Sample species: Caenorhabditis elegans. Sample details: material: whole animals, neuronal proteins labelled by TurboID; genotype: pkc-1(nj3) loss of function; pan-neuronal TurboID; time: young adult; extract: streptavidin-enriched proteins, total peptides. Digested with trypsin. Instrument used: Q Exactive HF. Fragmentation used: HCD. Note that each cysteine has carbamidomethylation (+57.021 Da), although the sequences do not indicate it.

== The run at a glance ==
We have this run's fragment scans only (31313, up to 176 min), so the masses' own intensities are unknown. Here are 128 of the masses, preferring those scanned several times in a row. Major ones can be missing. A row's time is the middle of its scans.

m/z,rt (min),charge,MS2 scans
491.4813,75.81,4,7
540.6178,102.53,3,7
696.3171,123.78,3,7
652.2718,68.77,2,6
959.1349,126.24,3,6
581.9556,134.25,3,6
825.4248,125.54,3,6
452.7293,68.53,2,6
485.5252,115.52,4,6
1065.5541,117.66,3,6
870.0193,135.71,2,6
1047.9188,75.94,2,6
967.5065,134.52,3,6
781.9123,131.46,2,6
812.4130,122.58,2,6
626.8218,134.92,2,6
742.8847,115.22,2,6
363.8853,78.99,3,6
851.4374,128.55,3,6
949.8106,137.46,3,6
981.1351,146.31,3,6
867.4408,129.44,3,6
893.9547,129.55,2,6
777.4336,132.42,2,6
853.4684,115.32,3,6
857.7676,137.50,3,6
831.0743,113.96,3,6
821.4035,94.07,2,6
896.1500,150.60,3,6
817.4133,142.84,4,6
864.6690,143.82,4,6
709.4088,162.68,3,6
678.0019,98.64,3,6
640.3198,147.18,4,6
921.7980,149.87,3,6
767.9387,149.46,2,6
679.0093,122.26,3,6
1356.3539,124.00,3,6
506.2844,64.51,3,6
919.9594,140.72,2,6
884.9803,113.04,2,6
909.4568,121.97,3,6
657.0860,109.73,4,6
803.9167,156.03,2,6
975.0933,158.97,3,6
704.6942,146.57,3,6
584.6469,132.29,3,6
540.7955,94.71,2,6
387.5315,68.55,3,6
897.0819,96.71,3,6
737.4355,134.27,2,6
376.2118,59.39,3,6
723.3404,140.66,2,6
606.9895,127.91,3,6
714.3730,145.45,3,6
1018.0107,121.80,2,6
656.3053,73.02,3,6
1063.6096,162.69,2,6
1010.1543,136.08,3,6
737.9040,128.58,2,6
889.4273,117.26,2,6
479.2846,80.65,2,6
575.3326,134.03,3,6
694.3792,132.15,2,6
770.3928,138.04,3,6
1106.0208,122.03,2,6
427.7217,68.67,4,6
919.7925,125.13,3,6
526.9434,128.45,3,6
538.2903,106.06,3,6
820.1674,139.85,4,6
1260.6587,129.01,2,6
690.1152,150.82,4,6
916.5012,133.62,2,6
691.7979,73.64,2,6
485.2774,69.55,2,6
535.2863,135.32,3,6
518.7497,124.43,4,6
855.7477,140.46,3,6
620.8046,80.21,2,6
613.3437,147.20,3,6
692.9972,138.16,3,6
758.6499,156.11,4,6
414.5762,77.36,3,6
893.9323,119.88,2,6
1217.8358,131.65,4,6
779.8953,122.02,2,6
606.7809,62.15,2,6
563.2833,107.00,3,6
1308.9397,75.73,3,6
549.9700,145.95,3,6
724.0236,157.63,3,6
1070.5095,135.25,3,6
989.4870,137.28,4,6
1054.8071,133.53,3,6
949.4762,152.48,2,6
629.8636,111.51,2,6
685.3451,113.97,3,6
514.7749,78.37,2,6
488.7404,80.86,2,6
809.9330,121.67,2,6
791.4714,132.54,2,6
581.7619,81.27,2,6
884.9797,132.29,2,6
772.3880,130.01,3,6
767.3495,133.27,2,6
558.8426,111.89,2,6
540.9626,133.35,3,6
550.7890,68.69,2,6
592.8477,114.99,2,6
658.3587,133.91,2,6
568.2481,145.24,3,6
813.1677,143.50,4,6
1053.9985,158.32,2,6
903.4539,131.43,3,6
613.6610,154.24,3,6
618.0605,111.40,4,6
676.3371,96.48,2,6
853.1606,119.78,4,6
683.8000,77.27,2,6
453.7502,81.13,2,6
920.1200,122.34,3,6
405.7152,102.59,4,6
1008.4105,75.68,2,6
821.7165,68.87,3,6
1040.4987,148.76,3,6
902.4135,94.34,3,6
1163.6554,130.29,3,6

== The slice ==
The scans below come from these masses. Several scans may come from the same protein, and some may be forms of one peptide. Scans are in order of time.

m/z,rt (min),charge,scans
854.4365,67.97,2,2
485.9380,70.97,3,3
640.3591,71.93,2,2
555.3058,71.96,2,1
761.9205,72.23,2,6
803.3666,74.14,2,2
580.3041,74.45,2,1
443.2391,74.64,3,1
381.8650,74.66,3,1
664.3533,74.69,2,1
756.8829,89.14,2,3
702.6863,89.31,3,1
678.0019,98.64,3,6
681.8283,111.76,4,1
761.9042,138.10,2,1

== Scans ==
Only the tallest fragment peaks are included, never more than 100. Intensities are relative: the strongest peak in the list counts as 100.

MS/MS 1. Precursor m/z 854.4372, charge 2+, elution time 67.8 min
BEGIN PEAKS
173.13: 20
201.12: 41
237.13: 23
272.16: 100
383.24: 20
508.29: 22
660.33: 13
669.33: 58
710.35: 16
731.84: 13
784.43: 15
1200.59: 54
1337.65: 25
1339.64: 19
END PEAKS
Fragment annotation: 383.24 -> y3 +HVK; 784.43 -> y7; 1200.59 -> y11; 1337.65 -> y12 +H; 669.33 -> y12(2+); 201.12 -> b2 +TV; 272.16 -> b3 +A; 508.29 -> b5 +VH; 710.35 -> b7 +SD; 731.84 -> b14(2+); 660.33 -> y12-H2O(2+); 173.13 -> a2; 237.13 -> int(VH)
Ranking:
1) TVAVHSDVDSNSLHVK	0.99
Source protein: Propionyl-CoA carboxylase alpha chain, mitochondrial (pcca-1, Q19842)

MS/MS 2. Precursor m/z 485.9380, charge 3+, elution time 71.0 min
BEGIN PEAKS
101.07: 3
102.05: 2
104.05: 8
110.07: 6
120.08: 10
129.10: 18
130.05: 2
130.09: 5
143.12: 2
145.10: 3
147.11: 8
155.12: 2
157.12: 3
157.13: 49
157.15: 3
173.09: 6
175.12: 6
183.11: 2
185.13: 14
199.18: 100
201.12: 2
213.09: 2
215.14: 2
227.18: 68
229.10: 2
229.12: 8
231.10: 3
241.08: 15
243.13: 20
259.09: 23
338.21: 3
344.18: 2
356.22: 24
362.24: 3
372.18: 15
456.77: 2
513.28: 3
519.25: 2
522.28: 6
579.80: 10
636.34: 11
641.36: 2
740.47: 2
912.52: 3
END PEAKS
Fragment annotation: 147.11 -> y1 +K; 362.24 -> y3 +SK; 740.47 -> y6 +KIH; 912.52 -> y8 +GD; 456.77 -> y8(2+); 522.28 -> y9(2+) +M; 579.80 -> y10(2+) +D; 636.34 -> y11(2+) +L; 185.13 -> b2 +AI; 129.10 -> y1-H2O; 130.09 -> y1-NH3; 513.28 -> y9-H2O(2+); 157.13 -> a2; 104.05 -> M immonium; 110.07 -> H immonium
Ranking:
1) AILDMGDKIHSKK	0.99
Source protein: Propionyl-CoA carboxylase alpha chain, mitochondrial (pcca-1, Q19842)

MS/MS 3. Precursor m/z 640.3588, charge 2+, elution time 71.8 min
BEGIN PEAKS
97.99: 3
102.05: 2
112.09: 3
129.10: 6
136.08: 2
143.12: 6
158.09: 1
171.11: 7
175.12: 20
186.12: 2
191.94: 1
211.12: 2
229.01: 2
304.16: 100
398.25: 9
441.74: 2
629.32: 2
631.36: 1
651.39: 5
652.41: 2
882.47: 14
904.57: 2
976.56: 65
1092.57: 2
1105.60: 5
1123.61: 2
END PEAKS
Fragment annotation: 175.12 -> y1 +R; 304.16 -> y2 +E; 629.32 -> y5 +PLD; 882.47 -> y8 +PGV; 441.74 -> y8(2+); 171.11 -> b2 +AV; 398.25 -> b4 +AR; 651.39 -> b7 +PGV; 976.56 -> b10 +PLD; 1105.60 -> b11 +E; 158.09 -> y1-NH3; 143.12 -> a2; 102.05 -> E immonium; 112.09 -> R-NH3 immonium
Ranking:
1) AVARPGVPLDER	0.85
Source protein: Propionyl-CoA carboxylase alpha chain, mitochondrial (pcca-1, Q19842)

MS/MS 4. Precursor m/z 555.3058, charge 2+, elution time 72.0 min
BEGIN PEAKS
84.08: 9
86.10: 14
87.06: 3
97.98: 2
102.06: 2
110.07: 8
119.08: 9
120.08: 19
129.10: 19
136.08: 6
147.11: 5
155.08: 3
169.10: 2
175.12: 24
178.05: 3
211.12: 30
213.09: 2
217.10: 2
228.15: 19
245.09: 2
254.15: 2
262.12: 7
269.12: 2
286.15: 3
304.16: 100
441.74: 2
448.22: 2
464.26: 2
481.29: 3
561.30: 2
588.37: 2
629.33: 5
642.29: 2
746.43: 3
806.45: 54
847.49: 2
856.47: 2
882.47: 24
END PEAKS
Relative to scan 3, the neutral mass is about 170.11 Da lighter. The peaks in common include that scan's y1, y2, y5, y8 and y8(2+). Moved by the same mass: that scan's b4 to 228.15 (b2 here), b7 to 481.29 (b5 here), b10 to 806.45 (b8 here).
Fragment annotation: 175.12 -> y1 +R; 304.16 -> y2 +E; 629.33 -> y5 +PLD; 882.47 -> y8 +PGV; 441.74 -> y8(2+); 228.15 -> b2 +AR; 481.29 -> b5 +PGV; 806.45 -> b8 +PLD; 286.15 -> y2-H2O; 211.12 -> b2-NH3; 464.26 -> b5-NH3; 155.08 -> int(PG); 254.15 -> int(PGV); 86.10 -> L/I immonium; 102.06 -> E immonium
Ranking:
1) ARPGVPLDER	0.70
Source protein: Propionyl-CoA carboxylase alpha chain, mitochondrial (pcca-1, Q19842), if the peptide is right

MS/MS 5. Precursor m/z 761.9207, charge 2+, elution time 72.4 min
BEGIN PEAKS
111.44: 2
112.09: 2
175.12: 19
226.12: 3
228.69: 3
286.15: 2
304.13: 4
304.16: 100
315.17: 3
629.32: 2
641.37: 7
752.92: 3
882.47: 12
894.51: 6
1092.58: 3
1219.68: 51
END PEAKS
Relative to scan 3, this peptide measures about 243.12 Da heavier. The peaks in common include scan 3's y1, y2, y5 and y8. Shifted by that mass: that scan's b4 to 641.37 (b7 here), b7 to 894.51 (b10 here), b10 to 1219.68 (b13 here).
Fragment annotation: 175.12 -> y1 +R; 304.16 -> y2 +E; 629.32 -> y5 +PLD; 882.47 -> y8 +PGV; 315.17 -> b4; 641.37 -> b7 +VAR; 894.51 -> b10 +PGV; 1219.68 -> b13 +PLD; 286.15 -> y2-H2O; 1092.58 -> y10-NH3; 226.12 -> b3-H2O; 752.92 -> precursor-H2O(2+); 112.09 -> R-NH3 immonium
Ranking:
1) ATAAVARPGVPLDER	0.90
Source protein: Propionyl-CoA carboxylase alpha chain, mitochondrial (pcca-1, Q19842)

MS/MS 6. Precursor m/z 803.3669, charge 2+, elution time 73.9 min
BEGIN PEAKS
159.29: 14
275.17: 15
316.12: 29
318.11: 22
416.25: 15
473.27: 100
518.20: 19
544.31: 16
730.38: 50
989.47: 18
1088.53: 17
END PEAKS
Fragment annotation: none made
Ranking: unassigned

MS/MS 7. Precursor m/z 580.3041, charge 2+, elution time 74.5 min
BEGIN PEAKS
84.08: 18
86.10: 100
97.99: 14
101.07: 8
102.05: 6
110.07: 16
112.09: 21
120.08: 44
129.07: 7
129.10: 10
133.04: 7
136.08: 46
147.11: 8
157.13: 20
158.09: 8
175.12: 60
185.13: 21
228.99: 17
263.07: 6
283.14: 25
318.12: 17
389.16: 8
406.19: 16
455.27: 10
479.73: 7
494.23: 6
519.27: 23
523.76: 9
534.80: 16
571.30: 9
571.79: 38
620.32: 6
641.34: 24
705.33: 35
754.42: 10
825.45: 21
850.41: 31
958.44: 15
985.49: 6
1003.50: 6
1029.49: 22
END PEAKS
Fragment annotation: 175.12 -> y1 +R; 406.19 -> y3 +AC; 519.27 -> y4 +I; 705.33 -> y6 +GE; 523.76 -> y9(2+) +ANR; 185.13 -> b2 +IA; 455.27 -> b4 +NR; 641.34 -> b6 +GE; 754.42 -> b7 +I; 825.45 -> b8 +A; 985.49 -> b9 +C; 158.09 -> y1-NH3; 318.12 -> y2-NH3; 389.16 -> y3-NH3; 958.44 -> y8-NH3; 479.73 -> y8-NH3(2+); 1029.49 -> y9-NH3; 157.13 -> a2; 571.30 -> precursor-H2O(2+); 571.79 -> precursor-NH3(2+); 86.10 -> L/I immonium; 102.05 -> E immonium; 112.09 -> R-NH3 immonium; 133.04 -> C(cam) immonium
Ranking:
1) IANRGEIACR	0.99
Source protein: Propionyl-CoA carboxylase alpha chain, mitochondrial (pcca-1, Q19842)

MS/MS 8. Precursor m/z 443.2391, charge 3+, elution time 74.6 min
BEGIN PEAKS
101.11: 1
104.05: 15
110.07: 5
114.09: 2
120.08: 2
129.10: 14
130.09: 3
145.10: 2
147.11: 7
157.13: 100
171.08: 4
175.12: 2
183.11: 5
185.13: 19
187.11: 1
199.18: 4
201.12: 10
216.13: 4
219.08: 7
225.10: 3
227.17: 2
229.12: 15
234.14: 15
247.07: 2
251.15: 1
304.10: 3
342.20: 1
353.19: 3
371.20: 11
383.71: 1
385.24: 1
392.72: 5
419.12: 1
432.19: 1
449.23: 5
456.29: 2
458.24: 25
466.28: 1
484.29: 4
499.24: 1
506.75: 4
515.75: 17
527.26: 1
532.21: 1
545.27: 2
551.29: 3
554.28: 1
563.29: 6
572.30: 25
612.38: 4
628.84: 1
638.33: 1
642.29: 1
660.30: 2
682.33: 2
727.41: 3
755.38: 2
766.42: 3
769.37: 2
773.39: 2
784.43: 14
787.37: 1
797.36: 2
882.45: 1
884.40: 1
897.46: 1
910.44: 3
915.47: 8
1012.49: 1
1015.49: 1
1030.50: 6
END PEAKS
Compared with scan 2, this peptide measures about 128.10 Da lighter. Shared peaks include that scan's b2 and y1. Shifted by that mass, divided by the ion's charge: that scan's y3 to 234.14 (y2 here), y6 to 612.38 (y5 here), y8 to 784.43 (y7 here), y8(2+) to 392.72 (y7(2+) here), y9(2+) to 458.24 (y8(2+) here).
Fragment annotation: 147.11 -> y1 +K; 234.14 -> y2 +S; 371.20 -> y3 +H; 484.29 -> y4 +I; 612.38 -> y5 +K; 727.41 -> y6 +D; 784.43 -> y7 +G; 392.72 -> y7(2+); 915.47 -> y8 +M; 458.24 -> y8(2+); 1030.50 -> y9 +D; 515.75 -> y9(2+); 572.30 -> y10(2+) +L; 628.84 -> y11(2+) +I; 185.13 -> b2 +AI; 129.10 -> y1-H2O; 130.09 -> y1-NH3; 216.13 -> y2-H2O; 353.19 -> y3-H2O; 466.28 -> y4-H2O; 766.42 -> y7-H2O; 383.71 -> y7-H2O(2+); 897.46 -> y8-H2O; 449.23 -> y8-H2O(2+); 1012.49 -> y9-H2O; 506.75 -> y9-H2O(2+); 563.29 -> y10-H2O(2+); 157.13 -> a2; 199.18 -> int(IL-CO); 201.12 -> int(LD-CO); 219.08 -> int(DM-CO); 225.10 -> int(HS); 227.17 -> int(IL); 229.12 -> int(LD); 247.07 -> int(DM); 251.15 -> int(IH); 304.10 -> int(DMG); 342.20 -> int(ILD); 419.12 -> int(DMGD); 432.19 -> int(MGDK); 101.11 -> K immonium; 104.05 -> M immonium; 110.07 -> H immonium
Ranking:
1) AILDMGDKIHSK	0.99
Source protein: Propionyl-CoA carboxylase alpha chain, mitochondrial (pcca-1, Q19842)

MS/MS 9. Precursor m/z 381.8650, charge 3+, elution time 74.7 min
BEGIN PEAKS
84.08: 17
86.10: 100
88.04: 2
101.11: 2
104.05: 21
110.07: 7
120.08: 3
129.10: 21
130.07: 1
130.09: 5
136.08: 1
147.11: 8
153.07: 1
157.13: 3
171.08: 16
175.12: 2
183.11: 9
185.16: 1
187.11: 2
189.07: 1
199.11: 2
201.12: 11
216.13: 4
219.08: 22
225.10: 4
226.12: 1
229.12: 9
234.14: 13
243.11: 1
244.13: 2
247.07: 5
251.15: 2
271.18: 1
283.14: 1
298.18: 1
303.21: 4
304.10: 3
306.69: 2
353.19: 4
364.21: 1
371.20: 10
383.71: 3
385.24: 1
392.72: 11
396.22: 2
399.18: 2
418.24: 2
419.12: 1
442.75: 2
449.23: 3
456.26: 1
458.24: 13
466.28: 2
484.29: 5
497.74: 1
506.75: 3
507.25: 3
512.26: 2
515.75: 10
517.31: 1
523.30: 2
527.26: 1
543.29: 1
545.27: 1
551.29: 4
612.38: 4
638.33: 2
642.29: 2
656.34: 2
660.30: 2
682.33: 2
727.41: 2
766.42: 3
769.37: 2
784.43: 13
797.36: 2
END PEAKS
Compared with scan 8, the neutral mass is about 184.12 Da lighter. Recurring here: scan 8's y3, y4, y5, y6, y7, y7(2+), y8(2+) and y9(2+).
Fragment annotation: 147.11 -> y1 +K; 234.14 -> y2 +S; 371.20 -> y3 +H; 484.29 -> y4 +I; 612.38 -> y5 +K; 306.69 -> y5(2+); 727.41 -> y6 +D; 364.21 -> y6(2+); 784.43 -> y7 +G; 392.72 -> y7(2+); 458.24 -> y8(2+) +M; 515.75 -> y9(2+) +D; 229.12 -> b2 +LD; 660.30 -> b6; 129.10 -> y1-H2O; 130.09 -> y1-NH3; 216.13 -> y2-H2O; 353.19 -> y3-H2O; 466.28 -> y4-H2O; 298.18 -> y5-NH3(2+); 766.42 -> y7-H2O; 383.71 -> y7-H2O(2+); 449.23 -> y8-H2O(2+); 506.75 -> y9-H2O(2+); 642.29 -> b6-H2O; 201.12 -> a2; 189.07 -> int(MG); 219.08 -> int(DM-CO); 225.10 -> int(HS); 244.13 -> int(DK); 247.07 -> int(DM); 251.15 -> int(IH); 304.10 -> int(DMG); 419.12 -> int(DMGD); 84.08 -> K-NH3 immonium; 86.10 -> L/I immonium; 88.04 -> D immonium; 101.11 -> K immonium; 104.05 -> M immonium; 110.07 -> H immonium; 507.25 -> y9-H2O(2+)+i
Ranking:
1) LDMGDKIHSK	0.99
Source protein: Propionyl-CoA carboxylase alpha chain, mitochondrial (pcca-1, Q19842)

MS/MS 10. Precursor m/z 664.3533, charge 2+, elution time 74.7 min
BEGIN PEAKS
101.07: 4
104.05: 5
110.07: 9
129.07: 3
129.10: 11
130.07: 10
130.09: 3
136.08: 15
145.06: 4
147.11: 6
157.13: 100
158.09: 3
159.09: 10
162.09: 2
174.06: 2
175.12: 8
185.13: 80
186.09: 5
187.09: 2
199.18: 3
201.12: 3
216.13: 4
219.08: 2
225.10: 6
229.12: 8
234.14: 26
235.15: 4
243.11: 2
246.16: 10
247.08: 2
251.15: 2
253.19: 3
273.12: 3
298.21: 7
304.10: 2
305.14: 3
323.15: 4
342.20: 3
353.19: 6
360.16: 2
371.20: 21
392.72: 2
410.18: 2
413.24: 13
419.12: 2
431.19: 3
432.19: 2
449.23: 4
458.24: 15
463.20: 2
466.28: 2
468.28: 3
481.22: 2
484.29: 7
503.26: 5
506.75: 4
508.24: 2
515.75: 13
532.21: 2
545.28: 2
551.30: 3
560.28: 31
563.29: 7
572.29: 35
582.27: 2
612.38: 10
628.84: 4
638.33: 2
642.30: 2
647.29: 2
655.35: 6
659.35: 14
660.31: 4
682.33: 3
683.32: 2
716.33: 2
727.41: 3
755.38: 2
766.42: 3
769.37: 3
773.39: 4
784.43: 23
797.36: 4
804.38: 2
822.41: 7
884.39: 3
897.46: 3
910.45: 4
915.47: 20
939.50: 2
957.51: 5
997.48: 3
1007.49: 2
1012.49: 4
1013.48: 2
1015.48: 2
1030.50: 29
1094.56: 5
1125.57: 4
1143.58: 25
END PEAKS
Same neutral mass as scan 8, at another charge and at about the same time. Recurring here: scan 8's y7, y7(2+), y8, y8(2+), y9, y9(2+), y10(2+) and y11(2+).
Fragment annotation: 147.11 -> y1 +K; 234.14 -> y2 +S; 371.20 -> y3 +H; 484.29 -> y4 +I; 612.38 -> y5 +K; 727.41 -> y6 +D; 784.43 -> y7 +G; 392.72 -> y7(2+); 915.47 -> y8 +M; 458.24 -> y8(2+); 1030.50 -> y9 +D; 515.75 -> y9(2+); 1143.58 -> y10 +L; 572.29 -> y10(2+); 628.84 -> y11(2+) +I; 185.13 -> b2 +AI; 298.21 -> b3 +L; 413.24 -> b4 +D; 716.33 -> b7 +MGD; 957.51 -> b9 +KI; 129.10 -> y1-H2O; 130.09 -> y1-NH3; 216.13 -> y2-H2O; 353.19 -> y3-H2O; 466.28 -> y4-H2O; 766.42 -> y7-H2O; 897.46 -> y8-H2O; 449.23 -> y8-H2O(2+); 1012.49 -> y9-H2O; 1013.48 -> y9-NH3; 506.75 -> y9-H2O(2+); 1125.57 -> y10-H2O; 563.29 -> y10-H2O(2+); 939.50 -> b9-H2O; 157.13 -> a2; 655.35 -> precursor-H2O(2+); 201.12 -> int(LD-CO); 219.08 -> int(DM-CO); 225.10 -> int(HS); 229.12 -> int(LD); 247.08 -> int(DM); 251.15 -> int(IH); 304.10 -> int(DMG); 342.20 -> int(ILD); 360.16 -> int(LDM); 419.12 -> int(DMGD); 432.19 -> int(MGDK); 104.05 -> M immonium; 110.07 -> H immonium
Ranking:
1) AILDMGDKIHSK	0.99
Source protein: Propionyl-CoA carboxylase alpha chain, mitochondrial (pcca-1, Q19842)

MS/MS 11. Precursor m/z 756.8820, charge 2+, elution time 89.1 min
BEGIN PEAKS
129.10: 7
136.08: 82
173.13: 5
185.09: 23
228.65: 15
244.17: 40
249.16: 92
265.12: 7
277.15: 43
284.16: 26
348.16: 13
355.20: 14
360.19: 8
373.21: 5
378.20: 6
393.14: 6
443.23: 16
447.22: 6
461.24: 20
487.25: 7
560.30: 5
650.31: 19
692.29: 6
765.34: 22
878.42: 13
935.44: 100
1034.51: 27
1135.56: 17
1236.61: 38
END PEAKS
Fragment annotation: 244.17 -> y2 +PK; 373.21 -> y3 +E; 487.25 -> y4 +N; 650.31 -> y5 +Y; 765.34 -> y6 +D; 878.42 -> y7 +I; 935.44 -> y8 +G; 1034.51 -> y9 +V; 1135.56 -> y10 +T; 1236.61 -> y11 +T; 277.15 -> b2 +IY; 378.20 -> b3 +T; 129.10 -> y1-H2O; 355.20 -> y3-H2O; 360.19 -> b3-H2O; 461.24 -> b4-H2O; 560.30 -> b5-H2O; 249.16 -> a2; 265.12 -> int(YT); 393.14 -> int(DYN); 136.08 -> Y immonium
Ranking:
1) IYTTVGIDYNEPK	0.99
Source protein: Propionyl-CoA carboxylase alpha chain, mitochondrial (pcca-1, Q19842)

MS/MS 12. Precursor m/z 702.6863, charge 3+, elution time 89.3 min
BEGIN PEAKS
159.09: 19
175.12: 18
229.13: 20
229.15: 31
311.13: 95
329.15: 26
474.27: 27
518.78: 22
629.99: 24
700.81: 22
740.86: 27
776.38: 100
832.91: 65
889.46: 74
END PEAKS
Fragment annotation: 175.12 -> y1 +R; 474.27 -> y4 +EVA; 518.78 -> y8(2+); 740.86 -> y12(2+); 776.38 -> y13(2+) +A; 832.91 -> y14(2+) +L; 889.46 -> y15(2+) +L; 329.15 -> b3 +EAQ; 229.13 -> y2-NH3; 311.13 -> b3-H2O
Ranking:
1) EAQLLAEEADRKYDEVAR	0.90
Source protein: Tropomyosin isoforms a/b/d/f (lev-11, Q22866)

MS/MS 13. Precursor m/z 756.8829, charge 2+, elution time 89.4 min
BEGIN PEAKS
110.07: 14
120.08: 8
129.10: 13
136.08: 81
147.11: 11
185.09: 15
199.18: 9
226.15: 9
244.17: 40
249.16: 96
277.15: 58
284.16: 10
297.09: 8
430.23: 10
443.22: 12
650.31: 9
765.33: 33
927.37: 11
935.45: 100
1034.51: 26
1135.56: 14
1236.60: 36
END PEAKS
Same precursor as scan 11 and at about the same time. Shared peaks include scan 11's b2, y2, y5, y6, y8, y9, y10 and y11.
Fragment annotation: 147.11 -> y1 +K; 244.17 -> y2 +P; 650.31 -> y5 +YNE; 765.33 -> y6 +D; 935.45 -> y8 +GI; 1034.51 -> y9 +V; 1135.56 -> y10 +T; 1236.60 -> y11 +T; 277.15 -> b2 +IY; 129.10 -> y1-H2O; 226.15 -> y2-H2O; 249.16 -> a2; 136.08 -> Y immonium
Ranking:
1) IYTTVGIDYNEPK	0.99
Source protein: Propionyl-CoA carboxylase alpha chain, mitochondrial (pcca-1, Q19842)

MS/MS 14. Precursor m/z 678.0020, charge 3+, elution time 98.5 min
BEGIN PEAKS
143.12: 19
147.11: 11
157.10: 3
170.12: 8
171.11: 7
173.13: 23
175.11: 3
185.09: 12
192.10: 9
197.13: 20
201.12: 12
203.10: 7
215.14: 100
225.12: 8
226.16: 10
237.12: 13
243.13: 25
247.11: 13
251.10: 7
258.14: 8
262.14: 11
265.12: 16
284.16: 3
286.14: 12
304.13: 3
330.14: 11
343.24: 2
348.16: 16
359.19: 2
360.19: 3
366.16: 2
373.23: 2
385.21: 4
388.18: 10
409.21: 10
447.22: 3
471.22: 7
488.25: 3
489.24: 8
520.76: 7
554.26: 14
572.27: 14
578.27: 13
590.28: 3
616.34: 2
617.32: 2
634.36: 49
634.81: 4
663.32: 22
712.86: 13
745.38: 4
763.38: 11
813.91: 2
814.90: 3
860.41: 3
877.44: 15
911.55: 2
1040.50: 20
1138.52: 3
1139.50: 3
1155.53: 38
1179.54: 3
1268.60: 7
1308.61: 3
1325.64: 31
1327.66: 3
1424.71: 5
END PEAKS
Fragment annotation: 147.11 -> y1 +K; 262.14 -> y2 +D; 409.21 -> y3 +F; 634.36 -> y5 +PK; 877.44 -> y7 +NE; 1040.50 -> y8 +Y; 520.76 -> y8(2+); 1155.53 -> y9 +D; 578.27 -> y9(2+); 1268.60 -> y10 +I; 634.81 -> y10(2+); 1325.64 -> y11 +G; 663.32 -> y11(2+); 1424.71 -> y12 +V; 712.86 -> y12(2+); 813.91 -> y14(2+) +TT; 243.13 -> b2 +EI; 616.34 -> y5-H2O; 617.32 -> y5-NH3; 745.38 -> y6-H2O; 860.41 -> y7-NH3; 1308.61 -> y11-NH3; 225.12 -> b2-H2O; 388.18 -> b3-H2O; 489.24 -> b4-H2O; 590.28 -> b5-H2O; 215.14 -> a2; 143.12 -> int(GI-CO); 157.10 -> int(VG); 171.11 -> int(GI); 173.13 -> int(TV-CO); 175.11 -> int(TT-CO); 185.09 -> int(TT-H2O); 201.12 -> int(TV); 203.10 -> int(TT); 226.16 -> int(PK); 237.12 -> int(YT-CO); 247.11 -> int(YT-H2O); 258.14 -> int(TVG); 265.12 -> int(YT); 286.14 -> int(GID); 348.16 -> int(YTT-H2O); 359.19 -> int(TTVG); 366.16 -> int(YTT); 385.21 -> int(VGID); 488.25 -> int(PKFD)
Ranking:
1) EIYTTVGIDYNEPKFDK	0.99
Source protein: Propionyl-CoA carboxylase alpha chain, mitochondrial (pcca-1, Q19842)

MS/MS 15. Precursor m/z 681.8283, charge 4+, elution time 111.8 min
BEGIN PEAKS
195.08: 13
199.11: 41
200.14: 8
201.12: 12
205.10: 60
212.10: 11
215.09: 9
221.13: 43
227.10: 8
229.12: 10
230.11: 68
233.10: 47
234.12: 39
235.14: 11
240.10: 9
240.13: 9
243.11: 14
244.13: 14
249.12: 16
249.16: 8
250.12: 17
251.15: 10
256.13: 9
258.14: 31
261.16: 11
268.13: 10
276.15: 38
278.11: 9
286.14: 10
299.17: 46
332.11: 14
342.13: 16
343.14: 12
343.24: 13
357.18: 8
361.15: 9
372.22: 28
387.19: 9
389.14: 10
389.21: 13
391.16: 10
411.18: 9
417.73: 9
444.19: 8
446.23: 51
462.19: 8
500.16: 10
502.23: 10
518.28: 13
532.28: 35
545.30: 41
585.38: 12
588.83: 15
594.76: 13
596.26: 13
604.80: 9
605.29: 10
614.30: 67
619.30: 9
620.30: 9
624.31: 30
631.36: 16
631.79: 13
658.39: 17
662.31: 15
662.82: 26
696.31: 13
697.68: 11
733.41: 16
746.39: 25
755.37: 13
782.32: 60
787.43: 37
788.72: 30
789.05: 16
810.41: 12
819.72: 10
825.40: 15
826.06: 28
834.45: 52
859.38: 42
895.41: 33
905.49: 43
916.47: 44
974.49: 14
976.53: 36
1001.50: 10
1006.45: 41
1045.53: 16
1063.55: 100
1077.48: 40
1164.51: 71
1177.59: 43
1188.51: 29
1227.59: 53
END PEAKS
Fragment annotation: 276.15 -> y2 +EK; 518.28 -> y4 +LE; 733.41 -> y6 +SK; 834.45 -> y7 +T; 417.73 -> y7(2+); 905.49 -> y8 +A; 976.53 -> y9 +A; 1063.55 -> y10 +S; 532.28 -> y10(2+); 588.83 -> y11(2+) +L; 810.41 -> y15(2+); 697.68 -> y19(3+); 788.72 -> y22(3+) +TGD; 233.10 -> b2 +MT; 361.15 -> b3 +Q; 462.19 -> b4 +T; 258.14 -> y2-H2O; 387.19 -> y3-H2O; 215.09 -> b2-H2O; 343.14 -> b3-H2O; 444.19 -> b4-H2O; 205.10 -> a2; 212.10 -> int(SAA-H2O); 230.11 -> int(SAA); 244.13 -> int(AAT)
Ranking:
1) MTQTGDDLDKAQEDLSAATSKLEEK	0.99
Source protein: Tropomyosin isoforms a/b/d/f (lev-11, Q22866)
Probably co-isolated: TPSAFYNEFMR [z=2] - 199.11 -> b2; 286.14 -> b3; 357.18 -> b4; 696.31 -> y5; 859.38 -> y6; 1006.45 -> y7; 1077.48 -> y8; 1164.51 -> y9

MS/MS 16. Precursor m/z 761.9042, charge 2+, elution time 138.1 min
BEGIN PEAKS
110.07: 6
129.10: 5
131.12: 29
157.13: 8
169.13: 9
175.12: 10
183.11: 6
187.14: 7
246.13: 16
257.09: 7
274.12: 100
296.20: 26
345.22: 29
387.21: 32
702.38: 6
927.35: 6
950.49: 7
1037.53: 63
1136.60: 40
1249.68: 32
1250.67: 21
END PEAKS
Fragment annotation: 175.12 -> y1 +R; 345.22 -> y3 +GI; 702.38 -> y6 +LED; 950.49 -> y8 +TF; 1037.53 -> y9 +S; 1136.60 -> y10 +V; 1249.68 -> y11 +L; 274.12 -> b2 +LC; 387.21 -> b3 +L; 246.13 -> a2
Ranking:
1) LCLVSTFLEDGIR	0.90
Source protein: Surfeit locus protein 4 homolog (sft-4, Q18864)

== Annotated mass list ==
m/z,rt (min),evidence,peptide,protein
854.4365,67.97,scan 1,TVAVHSDVDSNSLHVK,pcca-1
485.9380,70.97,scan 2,AILDMGDKIHSKK,pcca-1
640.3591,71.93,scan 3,AVARPGVPLDER,pcca-1
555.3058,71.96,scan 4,ARPGVPLDER (uncertain),"pcca-1, if the peptide is right"
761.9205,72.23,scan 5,ATAAVARPGVPLDER,pcca-1
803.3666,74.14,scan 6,unlabelled,-
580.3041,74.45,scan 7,IANRGEIACR,pcca-1
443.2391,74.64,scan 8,AILDMGDKIHSK,pcca-1
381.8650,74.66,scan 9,LDMGDKIHSK,pcca-1
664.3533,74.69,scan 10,AILDMGDKIHSK,pcca-1
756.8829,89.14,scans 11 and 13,IYTTVGIDYNEPK,pcca-1
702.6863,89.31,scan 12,EAQLLAEEADRKYDEVAR,lev-11
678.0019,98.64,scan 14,EIYTTVGIDYNEPKFDK,pcca-1
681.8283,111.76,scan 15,MTQTGDDLDKAQEDLSAATSKLEEK,lev-11
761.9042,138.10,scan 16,LCLVSTFLEDGIR,sft-4

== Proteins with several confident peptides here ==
- Scans 1, 2, 3, 5, 7, 8, 9, 10, 11, 13 and 14: 9 peptides of Propionyl-CoA carboxylase alpha chain, mitochondrial (pcca-1, Q19842). These scans cover residues 17-31, 35-51, 54-63, 75-90 and 156-168 of its 724 residues. Scan 4 may belong here too.
- Scans 12 and 15: 2 peptides of Tropomyosin isoforms a/b/d/f (lev-11, Q22866). These scans cover residues 50-74 and 150-167 of its 284 residues.